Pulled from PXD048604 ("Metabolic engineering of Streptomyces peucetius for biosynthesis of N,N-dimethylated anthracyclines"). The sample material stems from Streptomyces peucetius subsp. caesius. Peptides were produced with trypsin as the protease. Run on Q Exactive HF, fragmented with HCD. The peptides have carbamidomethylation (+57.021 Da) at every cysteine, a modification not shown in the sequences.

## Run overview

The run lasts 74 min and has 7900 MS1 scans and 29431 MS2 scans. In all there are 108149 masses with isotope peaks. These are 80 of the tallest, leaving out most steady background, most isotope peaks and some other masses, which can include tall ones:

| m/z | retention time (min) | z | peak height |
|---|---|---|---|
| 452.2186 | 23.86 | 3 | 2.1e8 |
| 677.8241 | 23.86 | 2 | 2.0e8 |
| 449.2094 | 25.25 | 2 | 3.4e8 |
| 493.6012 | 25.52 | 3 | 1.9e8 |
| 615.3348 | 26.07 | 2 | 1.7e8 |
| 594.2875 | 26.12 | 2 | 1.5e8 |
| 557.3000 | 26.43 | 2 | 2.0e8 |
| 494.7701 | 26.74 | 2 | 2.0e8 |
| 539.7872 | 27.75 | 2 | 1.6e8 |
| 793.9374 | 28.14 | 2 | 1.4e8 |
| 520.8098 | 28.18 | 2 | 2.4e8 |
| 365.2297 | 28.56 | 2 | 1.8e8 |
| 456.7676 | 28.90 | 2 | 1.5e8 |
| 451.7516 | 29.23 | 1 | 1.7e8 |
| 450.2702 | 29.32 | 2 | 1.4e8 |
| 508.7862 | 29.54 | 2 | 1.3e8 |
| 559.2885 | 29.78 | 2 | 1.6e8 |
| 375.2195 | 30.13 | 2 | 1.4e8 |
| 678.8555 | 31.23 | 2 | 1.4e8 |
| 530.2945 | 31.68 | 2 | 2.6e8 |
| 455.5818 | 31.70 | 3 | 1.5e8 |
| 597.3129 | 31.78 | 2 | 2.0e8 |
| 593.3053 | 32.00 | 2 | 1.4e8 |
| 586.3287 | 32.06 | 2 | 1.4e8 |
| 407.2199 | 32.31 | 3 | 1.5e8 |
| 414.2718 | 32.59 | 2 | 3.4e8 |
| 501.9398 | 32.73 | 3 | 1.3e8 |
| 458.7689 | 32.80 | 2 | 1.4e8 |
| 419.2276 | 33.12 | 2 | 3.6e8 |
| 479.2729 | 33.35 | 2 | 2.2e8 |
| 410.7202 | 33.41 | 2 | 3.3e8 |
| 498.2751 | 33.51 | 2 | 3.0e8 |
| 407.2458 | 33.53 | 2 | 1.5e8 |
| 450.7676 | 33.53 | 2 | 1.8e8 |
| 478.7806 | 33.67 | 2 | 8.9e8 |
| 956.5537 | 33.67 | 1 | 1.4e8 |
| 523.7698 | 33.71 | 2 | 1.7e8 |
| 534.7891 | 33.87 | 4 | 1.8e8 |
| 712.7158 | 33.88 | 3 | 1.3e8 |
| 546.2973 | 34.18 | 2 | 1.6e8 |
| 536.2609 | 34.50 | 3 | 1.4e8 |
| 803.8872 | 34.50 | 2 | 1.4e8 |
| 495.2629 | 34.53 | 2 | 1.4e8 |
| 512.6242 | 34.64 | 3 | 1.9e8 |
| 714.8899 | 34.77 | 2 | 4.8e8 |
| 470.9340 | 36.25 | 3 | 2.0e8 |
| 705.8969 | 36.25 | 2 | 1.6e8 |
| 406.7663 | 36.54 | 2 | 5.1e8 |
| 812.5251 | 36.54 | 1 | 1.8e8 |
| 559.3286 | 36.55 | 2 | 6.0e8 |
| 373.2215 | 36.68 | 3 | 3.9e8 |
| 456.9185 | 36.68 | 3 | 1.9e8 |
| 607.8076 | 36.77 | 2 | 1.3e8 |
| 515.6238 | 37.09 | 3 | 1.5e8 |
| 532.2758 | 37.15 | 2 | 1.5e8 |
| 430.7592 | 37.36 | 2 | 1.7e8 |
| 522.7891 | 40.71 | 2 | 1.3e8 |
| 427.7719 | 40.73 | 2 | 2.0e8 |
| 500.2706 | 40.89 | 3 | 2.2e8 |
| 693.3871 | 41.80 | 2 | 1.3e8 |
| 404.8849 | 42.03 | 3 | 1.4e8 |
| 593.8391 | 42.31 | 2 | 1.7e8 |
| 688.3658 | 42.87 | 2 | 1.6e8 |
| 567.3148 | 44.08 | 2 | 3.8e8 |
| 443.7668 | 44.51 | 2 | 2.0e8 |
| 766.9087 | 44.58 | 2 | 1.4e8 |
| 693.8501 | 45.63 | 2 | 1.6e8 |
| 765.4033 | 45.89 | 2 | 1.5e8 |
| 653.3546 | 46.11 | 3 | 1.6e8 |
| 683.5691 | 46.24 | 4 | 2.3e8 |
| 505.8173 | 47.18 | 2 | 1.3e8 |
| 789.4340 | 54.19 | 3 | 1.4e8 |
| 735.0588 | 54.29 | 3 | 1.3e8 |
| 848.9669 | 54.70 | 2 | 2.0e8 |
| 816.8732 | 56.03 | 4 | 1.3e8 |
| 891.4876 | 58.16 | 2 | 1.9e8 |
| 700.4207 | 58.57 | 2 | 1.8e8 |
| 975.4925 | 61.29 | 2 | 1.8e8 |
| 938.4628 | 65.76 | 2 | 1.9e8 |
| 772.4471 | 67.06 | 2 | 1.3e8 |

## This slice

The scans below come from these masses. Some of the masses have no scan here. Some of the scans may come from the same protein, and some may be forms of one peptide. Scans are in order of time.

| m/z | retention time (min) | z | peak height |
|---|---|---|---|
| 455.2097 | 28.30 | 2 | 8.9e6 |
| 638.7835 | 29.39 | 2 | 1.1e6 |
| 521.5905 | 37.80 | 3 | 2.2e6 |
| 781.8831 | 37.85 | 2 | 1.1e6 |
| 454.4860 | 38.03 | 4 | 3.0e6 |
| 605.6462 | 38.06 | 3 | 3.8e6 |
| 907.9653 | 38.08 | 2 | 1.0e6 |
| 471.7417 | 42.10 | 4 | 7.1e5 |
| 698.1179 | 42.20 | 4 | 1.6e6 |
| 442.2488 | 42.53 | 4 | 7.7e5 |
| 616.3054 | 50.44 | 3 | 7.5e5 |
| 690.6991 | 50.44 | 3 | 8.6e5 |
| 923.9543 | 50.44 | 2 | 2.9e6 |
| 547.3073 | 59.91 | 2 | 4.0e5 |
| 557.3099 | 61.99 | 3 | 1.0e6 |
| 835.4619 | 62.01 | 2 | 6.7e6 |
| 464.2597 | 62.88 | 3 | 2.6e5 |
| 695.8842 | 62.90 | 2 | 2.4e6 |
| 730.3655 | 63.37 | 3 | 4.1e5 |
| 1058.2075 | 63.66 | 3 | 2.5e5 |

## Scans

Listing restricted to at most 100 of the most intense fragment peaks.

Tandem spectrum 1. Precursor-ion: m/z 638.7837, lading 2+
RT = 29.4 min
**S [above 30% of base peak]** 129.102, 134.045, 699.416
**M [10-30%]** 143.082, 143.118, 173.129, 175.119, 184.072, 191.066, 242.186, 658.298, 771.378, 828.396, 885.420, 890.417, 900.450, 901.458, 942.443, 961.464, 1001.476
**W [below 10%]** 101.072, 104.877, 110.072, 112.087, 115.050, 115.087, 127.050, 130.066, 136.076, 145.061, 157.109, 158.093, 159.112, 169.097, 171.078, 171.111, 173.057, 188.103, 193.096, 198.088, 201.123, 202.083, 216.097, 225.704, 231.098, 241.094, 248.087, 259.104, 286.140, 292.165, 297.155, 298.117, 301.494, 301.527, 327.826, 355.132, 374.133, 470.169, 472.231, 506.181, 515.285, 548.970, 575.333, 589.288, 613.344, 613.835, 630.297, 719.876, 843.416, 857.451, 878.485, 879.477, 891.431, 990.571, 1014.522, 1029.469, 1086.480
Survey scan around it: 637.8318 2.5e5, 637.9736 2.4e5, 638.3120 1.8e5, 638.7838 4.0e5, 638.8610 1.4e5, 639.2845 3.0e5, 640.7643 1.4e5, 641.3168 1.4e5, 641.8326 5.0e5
Candidate: RWEGELGGGSGGD
Chance of being right: 99%
Interpreted peaks:
y1	134.045
y2	191.066
y3	248.087
y7	506.181
b3	472.231
b5	658.298
b6	771.378
b7	828.396
b8	885.420
b9	942.443
b10	1029.469
b11	1086.480
y2-18	173.057
y5-18	374.133
a5	630.297
a10	1001.476
int GGS-18	184.072
int GGS	202.083
int GGGS	259.104
imm(R-17)	112.087

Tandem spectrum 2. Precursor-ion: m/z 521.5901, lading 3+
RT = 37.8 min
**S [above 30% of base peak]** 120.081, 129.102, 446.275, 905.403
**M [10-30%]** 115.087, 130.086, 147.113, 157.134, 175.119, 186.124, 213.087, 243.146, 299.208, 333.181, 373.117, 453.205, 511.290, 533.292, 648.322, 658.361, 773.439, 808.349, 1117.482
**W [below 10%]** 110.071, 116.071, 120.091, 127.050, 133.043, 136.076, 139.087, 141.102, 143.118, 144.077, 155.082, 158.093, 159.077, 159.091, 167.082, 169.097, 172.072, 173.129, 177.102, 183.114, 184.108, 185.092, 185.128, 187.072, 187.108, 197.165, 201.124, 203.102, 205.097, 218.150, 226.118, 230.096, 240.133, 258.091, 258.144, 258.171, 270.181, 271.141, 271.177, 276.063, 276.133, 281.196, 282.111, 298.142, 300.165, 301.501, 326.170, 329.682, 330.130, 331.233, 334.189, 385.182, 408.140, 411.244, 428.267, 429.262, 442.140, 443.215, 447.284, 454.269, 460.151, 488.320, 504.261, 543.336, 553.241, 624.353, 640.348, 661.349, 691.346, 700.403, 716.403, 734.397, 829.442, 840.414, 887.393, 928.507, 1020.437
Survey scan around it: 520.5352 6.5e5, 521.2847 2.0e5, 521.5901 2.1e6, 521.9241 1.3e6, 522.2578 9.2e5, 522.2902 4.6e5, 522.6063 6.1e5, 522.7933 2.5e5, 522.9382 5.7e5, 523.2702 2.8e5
Candidate: FGKLPDPCDSIGEK
Chance of being right: 99%
Interpreted peaks:
y1	147.113
y3	333.181
y5	533.292
y6	648.322
y7	808.349
y8	905.403
y8^2+	453.205
y9	1020.437
b2	205.097
b4	446.275
b5	543.336
b6	658.361
b6^2+	329.682
b10	1117.482
y1-18	129.102
y1-17	130.086
y2-18	258.144
y8-18	887.393
b3-18^2+	158.093
b4-18	428.267
b6-18	640.348
a2	177.102
int GE-28	159.077
int SI-28	173.129
int SI-18	183.114
int PD-28	185.092
int GK	186.124
int GE	187.072
int SI	201.124
int PD	213.087
int PC-28	230.096
int PC	258.091
int CD	276.063
int GKL	299.208
int LPD	326.170
int DPC	373.117
int KLPD	454.269
int PCDS	460.151
imm(F)	120.081
imm(C(cam))	133.043

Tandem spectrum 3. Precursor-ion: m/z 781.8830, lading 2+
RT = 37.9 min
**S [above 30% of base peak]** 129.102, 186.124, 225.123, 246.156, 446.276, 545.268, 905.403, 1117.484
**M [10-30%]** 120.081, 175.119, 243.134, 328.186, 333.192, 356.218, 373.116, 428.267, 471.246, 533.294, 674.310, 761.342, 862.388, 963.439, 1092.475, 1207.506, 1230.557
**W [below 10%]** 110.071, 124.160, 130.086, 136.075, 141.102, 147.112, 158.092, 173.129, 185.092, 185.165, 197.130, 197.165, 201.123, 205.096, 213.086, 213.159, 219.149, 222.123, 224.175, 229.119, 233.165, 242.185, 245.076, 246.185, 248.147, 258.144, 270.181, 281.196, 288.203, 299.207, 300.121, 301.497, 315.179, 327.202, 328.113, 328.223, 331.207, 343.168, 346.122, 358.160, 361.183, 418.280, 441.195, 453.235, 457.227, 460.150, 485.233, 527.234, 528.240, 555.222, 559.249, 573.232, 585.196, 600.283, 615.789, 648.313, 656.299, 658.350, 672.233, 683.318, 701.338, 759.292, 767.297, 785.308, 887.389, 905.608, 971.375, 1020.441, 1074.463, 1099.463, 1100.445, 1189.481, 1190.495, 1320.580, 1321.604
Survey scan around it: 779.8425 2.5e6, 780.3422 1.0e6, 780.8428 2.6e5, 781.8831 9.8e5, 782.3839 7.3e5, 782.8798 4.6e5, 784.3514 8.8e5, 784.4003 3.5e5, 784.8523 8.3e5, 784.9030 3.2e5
Same neutral mass as scan 2, in a different charge state and at about the same time. Recurring here: that scan's b4, b6, b10, y1, y5, y6, y8 and y9.
Candidate: FGKLPDPCDSIGEK
Chance of being right: 99%
Interpreted peaks:
y1	147.112
y5	533.294
y6	648.313
y8	905.403
y9	1020.441
y11	1230.557
b2	205.096
b3	333.192
b4	446.276
b6	658.350
b10	1117.484
b10^2+	559.249
b11^2+	615.789
y1-18	129.102
y1-17	130.086
y2-18	258.144
y8-18	887.389
y10-18	1099.463
y10-17	1100.445
b3-18	315.179
b4-18	428.267
a4	418.280
int GKL	299.207
int DPC	373.116
int PCDSI	573.232
int PDPCD	585.196
imm(F)	120.081

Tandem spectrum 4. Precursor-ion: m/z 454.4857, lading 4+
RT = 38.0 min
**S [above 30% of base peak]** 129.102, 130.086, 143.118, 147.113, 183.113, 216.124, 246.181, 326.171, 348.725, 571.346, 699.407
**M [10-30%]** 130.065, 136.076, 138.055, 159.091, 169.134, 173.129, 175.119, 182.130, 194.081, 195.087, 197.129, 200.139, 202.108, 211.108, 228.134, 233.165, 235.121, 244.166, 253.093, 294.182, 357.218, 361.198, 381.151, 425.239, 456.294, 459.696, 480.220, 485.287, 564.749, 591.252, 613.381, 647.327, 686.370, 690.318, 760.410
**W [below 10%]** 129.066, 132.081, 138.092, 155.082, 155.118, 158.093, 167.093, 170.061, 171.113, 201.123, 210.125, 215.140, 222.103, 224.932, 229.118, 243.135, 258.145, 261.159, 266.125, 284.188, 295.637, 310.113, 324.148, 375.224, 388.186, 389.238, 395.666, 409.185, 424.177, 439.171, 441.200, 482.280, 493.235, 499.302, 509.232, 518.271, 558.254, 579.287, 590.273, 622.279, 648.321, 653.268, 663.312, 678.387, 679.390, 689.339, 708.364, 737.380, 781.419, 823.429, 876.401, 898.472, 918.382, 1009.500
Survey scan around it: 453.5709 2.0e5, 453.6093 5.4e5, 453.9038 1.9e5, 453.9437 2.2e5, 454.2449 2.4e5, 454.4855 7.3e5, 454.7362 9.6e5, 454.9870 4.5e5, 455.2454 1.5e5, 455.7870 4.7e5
Candidate: VQVAGHDVWHDPVEVK
Chance of being right: 99%
Interpreted peaks:
y1	147.113
y2	246.181
y3	375.224
y5	571.346
y6	686.370
y7	823.429
b2	228.134
y1-18	129.102
y1-17	130.086
y3-18	357.218
b2-18	210.125
b2-17	211.108
b7-18	689.339
b7-17	690.318
a2	200.139
int AGH	266.125
int GHD	310.113
int PVE	326.171
int AGHD	381.151
int GHDV	409.185
int PVEV	425.239
int WHD	439.171
int DPVE	441.200
imm(W)	159.091

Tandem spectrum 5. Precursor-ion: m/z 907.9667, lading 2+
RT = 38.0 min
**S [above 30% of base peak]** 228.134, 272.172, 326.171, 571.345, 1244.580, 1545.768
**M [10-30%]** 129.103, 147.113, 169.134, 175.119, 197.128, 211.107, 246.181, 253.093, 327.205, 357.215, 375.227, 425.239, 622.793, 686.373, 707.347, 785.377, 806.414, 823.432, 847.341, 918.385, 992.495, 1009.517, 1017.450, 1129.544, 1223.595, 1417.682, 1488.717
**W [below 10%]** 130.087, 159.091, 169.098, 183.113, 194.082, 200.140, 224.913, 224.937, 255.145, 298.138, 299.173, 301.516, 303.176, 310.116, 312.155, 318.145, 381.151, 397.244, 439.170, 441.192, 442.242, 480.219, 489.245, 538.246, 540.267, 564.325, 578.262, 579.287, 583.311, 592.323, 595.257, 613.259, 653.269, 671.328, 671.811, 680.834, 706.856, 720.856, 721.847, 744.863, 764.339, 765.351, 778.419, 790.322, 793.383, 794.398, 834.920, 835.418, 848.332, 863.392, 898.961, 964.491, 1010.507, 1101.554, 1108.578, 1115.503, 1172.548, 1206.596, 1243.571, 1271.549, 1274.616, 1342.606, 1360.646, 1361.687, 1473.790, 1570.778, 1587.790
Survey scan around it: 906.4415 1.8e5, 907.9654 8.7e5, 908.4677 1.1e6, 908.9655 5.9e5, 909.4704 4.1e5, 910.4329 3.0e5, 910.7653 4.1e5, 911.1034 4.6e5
Same neutral mass as scan 4, at another charge and at about the same time. Recurring here: that scan's b2, y1, y2, y3, y5, y6 and y7.
Candidate: VQVAGHDVWHDPVEVK
Chance of being right: 99%
Interpreted peaks:
y1	147.113
y2	246.181
y3	375.227
y5	571.345
y6	686.373
y7	823.432
y8	1009.517
y9	1108.578
y10	1223.595
y11	1360.646
y11^2+	680.834
y12	1417.682
y13	1488.717
y13^2+	744.863
y14	1587.790
y14^2+	794.398
b2	228.134
b3	327.205
b6	592.323
b7	707.347
b8	806.414
b9	992.495
b10	1129.544
b11	1244.580
b11^2+	622.793
b12^2+	671.328
b13^2+	720.856
b14^2+	785.377
b15^2+	834.920
y1-18	129.103
y1-17	130.087
y3-18	357.215
y14-17	1570.778
b2-17	211.107
a2	200.140
a6	564.325
a8	778.419
a10	1101.554
precursor-18^2+	898.961
int PV-28	169.134
int PV	197.128
int HD	253.093
int QVA	299.173
int GHD	310.116
int DPV	312.155
int PVE	326.171
int AGHD	381.151
int PVEV	425.239
int WHD	439.170
imm(W)	159.091
b15^2+ isotope	835.418

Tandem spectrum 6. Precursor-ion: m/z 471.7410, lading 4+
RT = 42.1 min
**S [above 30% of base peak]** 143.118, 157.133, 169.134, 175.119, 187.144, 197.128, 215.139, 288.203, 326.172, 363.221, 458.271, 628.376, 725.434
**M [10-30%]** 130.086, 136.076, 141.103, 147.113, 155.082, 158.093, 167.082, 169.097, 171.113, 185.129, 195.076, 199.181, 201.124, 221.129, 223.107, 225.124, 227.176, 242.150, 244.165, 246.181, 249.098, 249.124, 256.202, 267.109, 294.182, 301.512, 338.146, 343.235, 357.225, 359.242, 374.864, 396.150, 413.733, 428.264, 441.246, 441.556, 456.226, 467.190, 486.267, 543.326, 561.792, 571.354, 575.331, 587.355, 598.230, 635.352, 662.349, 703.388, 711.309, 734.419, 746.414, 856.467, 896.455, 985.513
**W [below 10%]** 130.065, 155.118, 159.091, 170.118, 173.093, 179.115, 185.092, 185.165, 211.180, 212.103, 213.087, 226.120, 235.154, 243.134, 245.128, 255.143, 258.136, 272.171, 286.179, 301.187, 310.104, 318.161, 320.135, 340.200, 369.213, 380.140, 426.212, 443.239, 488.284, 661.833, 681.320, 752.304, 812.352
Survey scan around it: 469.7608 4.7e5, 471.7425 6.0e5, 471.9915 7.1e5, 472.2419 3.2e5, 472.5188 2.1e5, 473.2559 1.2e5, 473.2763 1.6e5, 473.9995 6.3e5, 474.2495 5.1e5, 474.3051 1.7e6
Candidate: unidentified

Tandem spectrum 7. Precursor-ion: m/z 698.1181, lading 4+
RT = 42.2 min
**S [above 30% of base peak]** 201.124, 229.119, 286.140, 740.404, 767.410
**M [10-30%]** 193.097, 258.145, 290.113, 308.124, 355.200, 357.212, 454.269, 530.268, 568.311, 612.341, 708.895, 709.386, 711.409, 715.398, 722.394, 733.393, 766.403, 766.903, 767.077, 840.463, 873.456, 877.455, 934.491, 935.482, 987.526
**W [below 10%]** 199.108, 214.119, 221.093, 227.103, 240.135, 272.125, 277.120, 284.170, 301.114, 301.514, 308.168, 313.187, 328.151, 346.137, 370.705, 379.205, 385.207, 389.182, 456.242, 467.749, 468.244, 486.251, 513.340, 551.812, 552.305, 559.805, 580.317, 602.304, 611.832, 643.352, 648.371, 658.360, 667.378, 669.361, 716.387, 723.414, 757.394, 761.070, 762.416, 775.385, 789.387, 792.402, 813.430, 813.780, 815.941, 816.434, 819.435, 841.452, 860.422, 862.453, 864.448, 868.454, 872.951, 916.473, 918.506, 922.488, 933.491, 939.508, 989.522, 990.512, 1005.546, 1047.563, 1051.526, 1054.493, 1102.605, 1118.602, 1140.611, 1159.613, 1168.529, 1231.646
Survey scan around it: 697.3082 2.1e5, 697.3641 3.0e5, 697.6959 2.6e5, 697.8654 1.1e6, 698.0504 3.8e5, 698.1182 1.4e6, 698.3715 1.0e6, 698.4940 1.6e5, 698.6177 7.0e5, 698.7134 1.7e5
Candidate: not identified

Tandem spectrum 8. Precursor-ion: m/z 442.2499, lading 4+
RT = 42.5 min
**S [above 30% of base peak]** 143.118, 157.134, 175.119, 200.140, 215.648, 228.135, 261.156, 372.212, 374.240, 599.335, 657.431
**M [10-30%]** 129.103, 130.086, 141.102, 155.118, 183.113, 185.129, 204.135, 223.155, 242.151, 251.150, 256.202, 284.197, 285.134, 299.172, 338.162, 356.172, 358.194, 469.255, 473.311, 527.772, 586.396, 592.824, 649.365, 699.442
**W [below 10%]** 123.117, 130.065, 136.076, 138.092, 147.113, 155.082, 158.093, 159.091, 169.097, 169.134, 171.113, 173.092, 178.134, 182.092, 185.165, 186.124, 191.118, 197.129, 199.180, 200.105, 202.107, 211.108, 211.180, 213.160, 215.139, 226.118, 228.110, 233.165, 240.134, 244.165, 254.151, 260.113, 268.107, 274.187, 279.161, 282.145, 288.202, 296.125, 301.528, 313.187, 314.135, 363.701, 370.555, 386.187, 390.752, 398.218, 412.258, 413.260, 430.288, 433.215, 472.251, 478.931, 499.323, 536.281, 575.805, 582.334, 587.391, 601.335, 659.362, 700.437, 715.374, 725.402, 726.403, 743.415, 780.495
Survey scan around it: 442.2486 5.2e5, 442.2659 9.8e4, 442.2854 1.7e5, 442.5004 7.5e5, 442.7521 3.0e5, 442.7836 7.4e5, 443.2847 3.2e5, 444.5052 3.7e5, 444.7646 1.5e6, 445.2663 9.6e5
Candidate: IAFHILQAEPTDVRR
Chance of being right: 99%
Interpreted peaks:
y1	175.119
y3	430.288
y3^2+	215.648
y6	743.415
y6^2+	372.212
y8^2+	472.251
y9^2+	536.281
y10^2+	592.824
y11^2+	649.365
y12^3+	478.931
b2	185.129
b4	469.255
b5	582.334
y1-17	158.093
y3-17	413.260
y6-18	725.402
y6-17^2+	363.701
y9-17^2+	527.772
a2	157.134
int PTD-18	296.125
int LQA	313.187
int PTD	314.135
int AFH	356.172
int FHI	398.218

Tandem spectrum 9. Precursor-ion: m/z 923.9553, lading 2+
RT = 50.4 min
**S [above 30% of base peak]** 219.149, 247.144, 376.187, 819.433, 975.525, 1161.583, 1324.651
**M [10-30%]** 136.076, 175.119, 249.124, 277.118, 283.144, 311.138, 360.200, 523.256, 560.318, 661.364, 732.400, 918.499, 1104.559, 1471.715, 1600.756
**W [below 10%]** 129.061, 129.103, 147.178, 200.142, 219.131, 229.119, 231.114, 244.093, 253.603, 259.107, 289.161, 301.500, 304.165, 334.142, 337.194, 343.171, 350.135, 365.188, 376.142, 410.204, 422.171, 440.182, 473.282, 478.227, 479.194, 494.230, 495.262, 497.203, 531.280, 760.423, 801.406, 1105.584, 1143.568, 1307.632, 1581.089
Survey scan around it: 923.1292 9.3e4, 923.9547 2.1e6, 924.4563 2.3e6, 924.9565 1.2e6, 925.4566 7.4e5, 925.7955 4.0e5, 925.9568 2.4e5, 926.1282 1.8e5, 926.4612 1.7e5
Candidate: FVEFYGEGVSATSLANR
Chance of being right: 99%
Interpreted peaks:
y1	175.119
y2	289.161
y3	360.200
y4	473.282
y5	560.318
y6	661.364
y7	732.400
y8	819.433
y9	918.499
y10	975.525
y11	1104.559
y12	1161.583
y13	1324.651
y14	1471.715
y15	1600.756
b2	247.144
b3	376.187
b4	523.256
y3-17	343.171
y12-18	1143.568
y13-17	1307.632
a2	219.149
a4	495.262
int VE	229.119
int GEG	244.093
int EF-28	249.124
int EF-18	259.107
int EF	277.118
int FY-28	283.144
int FY	311.138
int YGE	350.135
int EFY-18	422.171
int EFY	440.182
int EFYG	497.203
imm(Y)	136.076

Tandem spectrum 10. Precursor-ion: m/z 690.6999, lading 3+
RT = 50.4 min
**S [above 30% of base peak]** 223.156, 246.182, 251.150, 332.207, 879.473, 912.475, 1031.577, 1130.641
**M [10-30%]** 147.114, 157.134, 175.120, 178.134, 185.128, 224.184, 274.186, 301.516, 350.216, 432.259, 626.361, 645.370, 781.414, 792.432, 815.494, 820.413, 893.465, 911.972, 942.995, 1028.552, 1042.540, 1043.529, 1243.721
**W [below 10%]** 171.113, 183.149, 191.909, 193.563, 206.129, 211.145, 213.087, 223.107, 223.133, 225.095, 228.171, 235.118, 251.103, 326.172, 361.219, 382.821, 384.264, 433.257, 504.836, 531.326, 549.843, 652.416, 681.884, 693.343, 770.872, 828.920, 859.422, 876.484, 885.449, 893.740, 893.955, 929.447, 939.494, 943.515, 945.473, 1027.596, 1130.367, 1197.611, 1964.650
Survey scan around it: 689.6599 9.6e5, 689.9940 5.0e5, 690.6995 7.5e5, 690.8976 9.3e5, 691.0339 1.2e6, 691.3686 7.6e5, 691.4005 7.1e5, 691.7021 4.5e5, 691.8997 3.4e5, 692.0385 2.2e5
Candidate: LGTPHIGPPSAYSFNVASVR
Chance of being right: 99%
Interpreted peaks:
y1	175.120
y2	274.186
y3	361.219
y4	432.259
y5	531.326
y6	645.370
y7	792.432
y8	879.473
y9	1042.540
b2	171.113
b11	1028.552
b10-18	939.494

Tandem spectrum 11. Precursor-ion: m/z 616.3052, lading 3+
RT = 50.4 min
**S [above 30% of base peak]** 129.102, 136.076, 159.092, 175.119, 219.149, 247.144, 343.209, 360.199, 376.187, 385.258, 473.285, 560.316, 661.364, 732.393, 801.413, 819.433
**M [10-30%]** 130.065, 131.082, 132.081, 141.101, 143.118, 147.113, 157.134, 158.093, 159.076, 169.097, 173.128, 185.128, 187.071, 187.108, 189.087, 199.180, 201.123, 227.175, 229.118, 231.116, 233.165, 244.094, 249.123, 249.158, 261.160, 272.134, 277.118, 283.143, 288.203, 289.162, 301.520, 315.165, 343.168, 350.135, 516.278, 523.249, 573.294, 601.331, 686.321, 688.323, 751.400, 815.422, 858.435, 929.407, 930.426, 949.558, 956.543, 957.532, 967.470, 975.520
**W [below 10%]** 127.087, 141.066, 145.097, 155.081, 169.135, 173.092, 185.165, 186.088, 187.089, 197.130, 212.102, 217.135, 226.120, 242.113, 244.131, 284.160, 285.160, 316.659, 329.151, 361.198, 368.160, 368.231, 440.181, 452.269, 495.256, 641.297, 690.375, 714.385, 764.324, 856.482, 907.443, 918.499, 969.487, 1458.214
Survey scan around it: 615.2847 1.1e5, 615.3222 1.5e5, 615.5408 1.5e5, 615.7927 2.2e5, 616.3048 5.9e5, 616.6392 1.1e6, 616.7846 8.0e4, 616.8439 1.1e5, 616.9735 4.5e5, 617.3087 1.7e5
The same neutral mass as scan 9, in a different charge state and at about the same time. The peaks in common include scan 9's y3, y4, y5, y6, y7, y8, y9 and y10.
Candidate: FVEFYGEGVSATSLANR
Chance of being right: 99%
Interpreted peaks:
y1	175.119
y2	289.162
y3	360.199
y4	473.285
y5	560.316
y6	661.364
y7	732.393
y8	819.433
y9	918.499
y10	975.520
b2	247.144
b3	376.187
b4	523.249
b5	686.321
b8	929.407
y1-17	158.093
y2-17	272.134
y3-17	343.168
y7-18	714.385
y8-18	801.413
a2	219.149
int SA-28	131.082
int SA-18	141.066
int AT-28	145.097
int AT-18	155.081
int LA-28	157.134
int SA	159.076
int VS-18	169.097
int AT	173.092
int SL-28	173.128
int LA	185.128
int AN	186.088
int GE	187.071
int VS	187.108
int TS	189.087
int SL	201.123
int GVS-18	226.120
int VE	229.118
int GEG	244.094
int GVS	244.131
int EF-28	249.123
int EF	277.118
int GVSA	315.165
int YGE	350.135
int FYG	368.160
int EFY	440.181
imm(Y)	136.076

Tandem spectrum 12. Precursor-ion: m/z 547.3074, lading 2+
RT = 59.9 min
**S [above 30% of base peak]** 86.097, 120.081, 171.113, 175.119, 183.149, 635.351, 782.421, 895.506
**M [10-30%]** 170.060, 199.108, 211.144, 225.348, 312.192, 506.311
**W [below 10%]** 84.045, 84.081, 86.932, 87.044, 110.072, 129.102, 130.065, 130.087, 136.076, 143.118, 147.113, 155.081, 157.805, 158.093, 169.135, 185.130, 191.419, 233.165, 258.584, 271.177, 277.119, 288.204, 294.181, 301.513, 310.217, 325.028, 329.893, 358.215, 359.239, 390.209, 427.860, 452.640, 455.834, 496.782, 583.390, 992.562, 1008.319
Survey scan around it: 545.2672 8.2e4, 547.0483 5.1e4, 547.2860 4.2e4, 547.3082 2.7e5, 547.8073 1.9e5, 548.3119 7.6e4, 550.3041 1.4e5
Candidate: TPLFEFAIR
Chance of being right: 85%
Alternatives: TPLFEFALR (15%)
Interpreted peaks (first sequence):
y1	175.119
y2	288.204
y3	359.239
y4	506.311
y5	635.351
y6	782.421
y7	895.506
y8	992.562
y8^2+	496.782
b2	199.108
b3	312.192
y1-17	158.093
y2-17	271.177
b3-18	294.181
a2	171.113
int PL-28	183.149
int AI	185.130
int PL	211.144
int FE	277.119
int PLF	358.215
imm(E-18)	84.045
imm(L/I)	86.097
imm(F)	120.081

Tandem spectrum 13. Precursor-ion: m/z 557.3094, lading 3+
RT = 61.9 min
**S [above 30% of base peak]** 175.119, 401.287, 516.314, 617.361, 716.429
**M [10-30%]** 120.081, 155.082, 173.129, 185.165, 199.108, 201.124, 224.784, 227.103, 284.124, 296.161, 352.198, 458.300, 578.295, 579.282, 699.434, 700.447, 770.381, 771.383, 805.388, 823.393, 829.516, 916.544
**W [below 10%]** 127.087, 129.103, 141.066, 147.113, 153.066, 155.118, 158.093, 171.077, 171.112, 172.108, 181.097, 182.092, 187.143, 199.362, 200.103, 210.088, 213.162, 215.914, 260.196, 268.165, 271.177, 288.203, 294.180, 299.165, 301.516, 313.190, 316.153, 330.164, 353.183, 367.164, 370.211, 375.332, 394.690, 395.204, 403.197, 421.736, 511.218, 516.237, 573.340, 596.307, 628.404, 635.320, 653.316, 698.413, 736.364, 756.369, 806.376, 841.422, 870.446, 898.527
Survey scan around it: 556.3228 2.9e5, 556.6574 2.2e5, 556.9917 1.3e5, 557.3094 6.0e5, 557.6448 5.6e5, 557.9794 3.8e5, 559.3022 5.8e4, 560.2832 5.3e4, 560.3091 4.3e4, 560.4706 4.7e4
Candidate: QALGPEGTSLVTDILR
Chance of being right: 99%
Interpreted peaks:
y1	175.119
y2	288.203
y3	401.287
y4	516.314
y5	617.361
y6	716.429
y7	829.516
y8	916.544
b2	200.103
b3	313.190
b4	370.211
b6	596.307
y1-17	158.093
y2-17	271.177
y6-18	698.413
y8-18	898.527
b2-18	182.092
b3-17	296.161
b4-18	352.198
b4-17	353.183
b6-18	578.295
b6-17	579.282
b7-18	635.320
b8-18	736.364
b9-18	823.393
a2	172.108
int GP-28	127.087
int GP	155.082
int LG	171.112
int LV-28	185.165
int PE-28	199.108
int LV	213.162
int PE	227.103
int LGP	268.165
int GPE	284.124
int VTD	316.153
int TDI	330.164
Further peaks fit a co-eluting peptide: LSGHFLDVVAGLPTLK (3+), giving y1 147.113, b2 201.124, y2 260.196, b4 395.204, y4 458.300, y6 628.404, b7 770.381

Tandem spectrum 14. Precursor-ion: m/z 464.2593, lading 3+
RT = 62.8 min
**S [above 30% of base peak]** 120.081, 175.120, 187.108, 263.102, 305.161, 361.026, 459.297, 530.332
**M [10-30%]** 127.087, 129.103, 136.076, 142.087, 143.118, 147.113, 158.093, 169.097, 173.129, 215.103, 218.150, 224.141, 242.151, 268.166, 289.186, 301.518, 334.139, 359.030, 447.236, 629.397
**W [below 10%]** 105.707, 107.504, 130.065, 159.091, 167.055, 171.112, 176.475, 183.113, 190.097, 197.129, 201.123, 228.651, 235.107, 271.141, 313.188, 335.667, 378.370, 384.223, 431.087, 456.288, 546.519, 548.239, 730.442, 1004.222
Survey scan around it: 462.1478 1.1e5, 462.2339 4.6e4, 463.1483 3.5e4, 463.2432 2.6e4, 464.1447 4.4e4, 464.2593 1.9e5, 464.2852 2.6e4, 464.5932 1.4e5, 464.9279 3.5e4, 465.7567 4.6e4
Candidate: DVFDALTVAGIAAK
Chance of being right: 99%
Interpreted peaks:
y1	147.113
y2	218.150
y3	289.186
y5	459.297
y6	530.332
y7	629.397
y8	730.442
b2	215.103
b5	548.239
y1-18	129.103
y2-17	201.123
a2	187.108
int VA-28	143.118
int VA	171.112
int FD-28	235.107
int AGI	242.151
int FD	263.102
int AGIA	313.188
int FDA	334.139
imm(F)	120.081

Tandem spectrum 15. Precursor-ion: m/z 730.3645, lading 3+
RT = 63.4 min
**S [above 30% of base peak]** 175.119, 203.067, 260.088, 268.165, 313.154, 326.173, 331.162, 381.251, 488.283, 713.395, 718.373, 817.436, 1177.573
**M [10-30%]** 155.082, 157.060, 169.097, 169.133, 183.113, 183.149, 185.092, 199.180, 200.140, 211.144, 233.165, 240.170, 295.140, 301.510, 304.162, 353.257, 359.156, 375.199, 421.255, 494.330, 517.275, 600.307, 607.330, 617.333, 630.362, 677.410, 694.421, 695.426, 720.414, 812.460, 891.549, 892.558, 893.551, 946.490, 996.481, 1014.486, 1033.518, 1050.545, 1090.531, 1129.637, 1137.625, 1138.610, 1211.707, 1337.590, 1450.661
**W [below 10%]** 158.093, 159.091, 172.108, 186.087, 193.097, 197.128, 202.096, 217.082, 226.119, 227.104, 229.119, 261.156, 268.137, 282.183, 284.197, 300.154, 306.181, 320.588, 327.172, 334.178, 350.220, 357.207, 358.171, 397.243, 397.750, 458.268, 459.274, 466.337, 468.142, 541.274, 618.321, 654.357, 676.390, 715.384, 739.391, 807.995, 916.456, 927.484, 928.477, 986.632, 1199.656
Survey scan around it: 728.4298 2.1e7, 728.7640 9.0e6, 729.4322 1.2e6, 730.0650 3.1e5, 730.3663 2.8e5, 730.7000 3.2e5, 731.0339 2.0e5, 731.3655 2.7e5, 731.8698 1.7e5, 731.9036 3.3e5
Candidate: SDGVPGLLLCSGSEVTELAER
Chance of being right: 99%
Interpreted peaks:
y1	175.119
y2	304.162
y3	375.199
y4	488.283
y5	617.333
y6	718.373
y7	817.436
y8	946.490
y9	1033.518
y10	1090.531
y11	1177.573
y12	1337.590
b2	203.067
b3	260.088
b4	359.156
b8	739.391
y1-17	158.093
y3-17	358.171
y5-17	600.307
y8-18	928.477
a4	331.162
int PGL	268.165
int GLL	284.197
int PGLL	381.251
int PGLLL	494.330

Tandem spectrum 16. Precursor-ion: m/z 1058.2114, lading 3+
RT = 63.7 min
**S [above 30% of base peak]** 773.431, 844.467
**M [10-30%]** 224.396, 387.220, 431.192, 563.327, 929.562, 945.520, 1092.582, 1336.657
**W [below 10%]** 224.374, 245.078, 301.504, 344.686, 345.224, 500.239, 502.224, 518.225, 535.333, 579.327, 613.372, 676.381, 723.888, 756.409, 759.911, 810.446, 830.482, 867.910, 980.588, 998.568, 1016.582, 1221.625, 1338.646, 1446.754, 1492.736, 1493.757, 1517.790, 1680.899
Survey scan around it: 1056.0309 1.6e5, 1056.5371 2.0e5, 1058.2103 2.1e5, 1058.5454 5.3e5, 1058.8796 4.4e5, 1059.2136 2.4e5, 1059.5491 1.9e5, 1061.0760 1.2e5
Candidate: LALQHPGLVSPAFDAYGVDEFTAPPYAAVR
Chance of being right: 99%
Interpreted peaks:
y3	345.224
y5	579.327
y6	676.381
y7	773.431
y7^2+	387.220
y8	844.467
y9	945.520
y10	1092.582
y11	1221.625
y12	1336.657
y14	1492.736
b5	563.327
b8	830.482
b9	929.562
b10	1016.582
b14	1446.754
b14^2+	723.888
b15	1517.790
b16	1680.899
y7-17	756.409
b10-18	998.568
a5	535.333
int DE	245.078
int PAFD	431.192

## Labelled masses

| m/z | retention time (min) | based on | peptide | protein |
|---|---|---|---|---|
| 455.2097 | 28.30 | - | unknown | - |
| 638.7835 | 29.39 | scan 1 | RWEGELGGGSGGD | - |
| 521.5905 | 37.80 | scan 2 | FGKLPDPCDSIGEK | - |
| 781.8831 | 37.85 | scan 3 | FGKLPDPCDSIGEK | - |
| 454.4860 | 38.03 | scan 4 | VQVAGHDVWHDPVEVK | - |
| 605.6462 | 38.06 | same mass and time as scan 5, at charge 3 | VQVAGHDVWHDPVEVK | - |
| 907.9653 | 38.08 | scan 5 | VQVAGHDVWHDPVEVK | - |
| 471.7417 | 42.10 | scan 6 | unknown | - |
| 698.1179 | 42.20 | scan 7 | unknown | - |
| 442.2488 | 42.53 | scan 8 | IAFHILQAEPTDVRR | recR |
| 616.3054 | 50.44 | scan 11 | FVEFYGEGVSATSLANR | - |
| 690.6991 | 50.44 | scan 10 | LGTPHIGPPSAYSFNVASVR | - |
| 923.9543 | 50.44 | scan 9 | FVEFYGEGVSATSLANR | - |
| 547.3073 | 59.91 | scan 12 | TPLFEFAIR | dnaG |
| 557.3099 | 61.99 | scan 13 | QALGPEGTSLVTDILR | - |
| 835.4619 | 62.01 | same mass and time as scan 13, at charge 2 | QALGPEGTSLVTDILR | - |
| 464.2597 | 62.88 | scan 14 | DVFDALTVAGIAAK | - |
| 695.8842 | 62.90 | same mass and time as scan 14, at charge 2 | DVFDALTVAGIAAK | - |
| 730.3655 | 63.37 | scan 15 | SDGVPGLLLCSGSEVTELAER | - |
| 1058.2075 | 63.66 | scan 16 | LALQHPGLVSPAFDAYGVDEFTAPPYAAVR | dnaG |

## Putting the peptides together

- Scans 12 and 16: 2 peptides of DNA primase (dnaG, A0ABY6I4U3). These scans cover residues 370-378 and 493-522 of its 636 residues.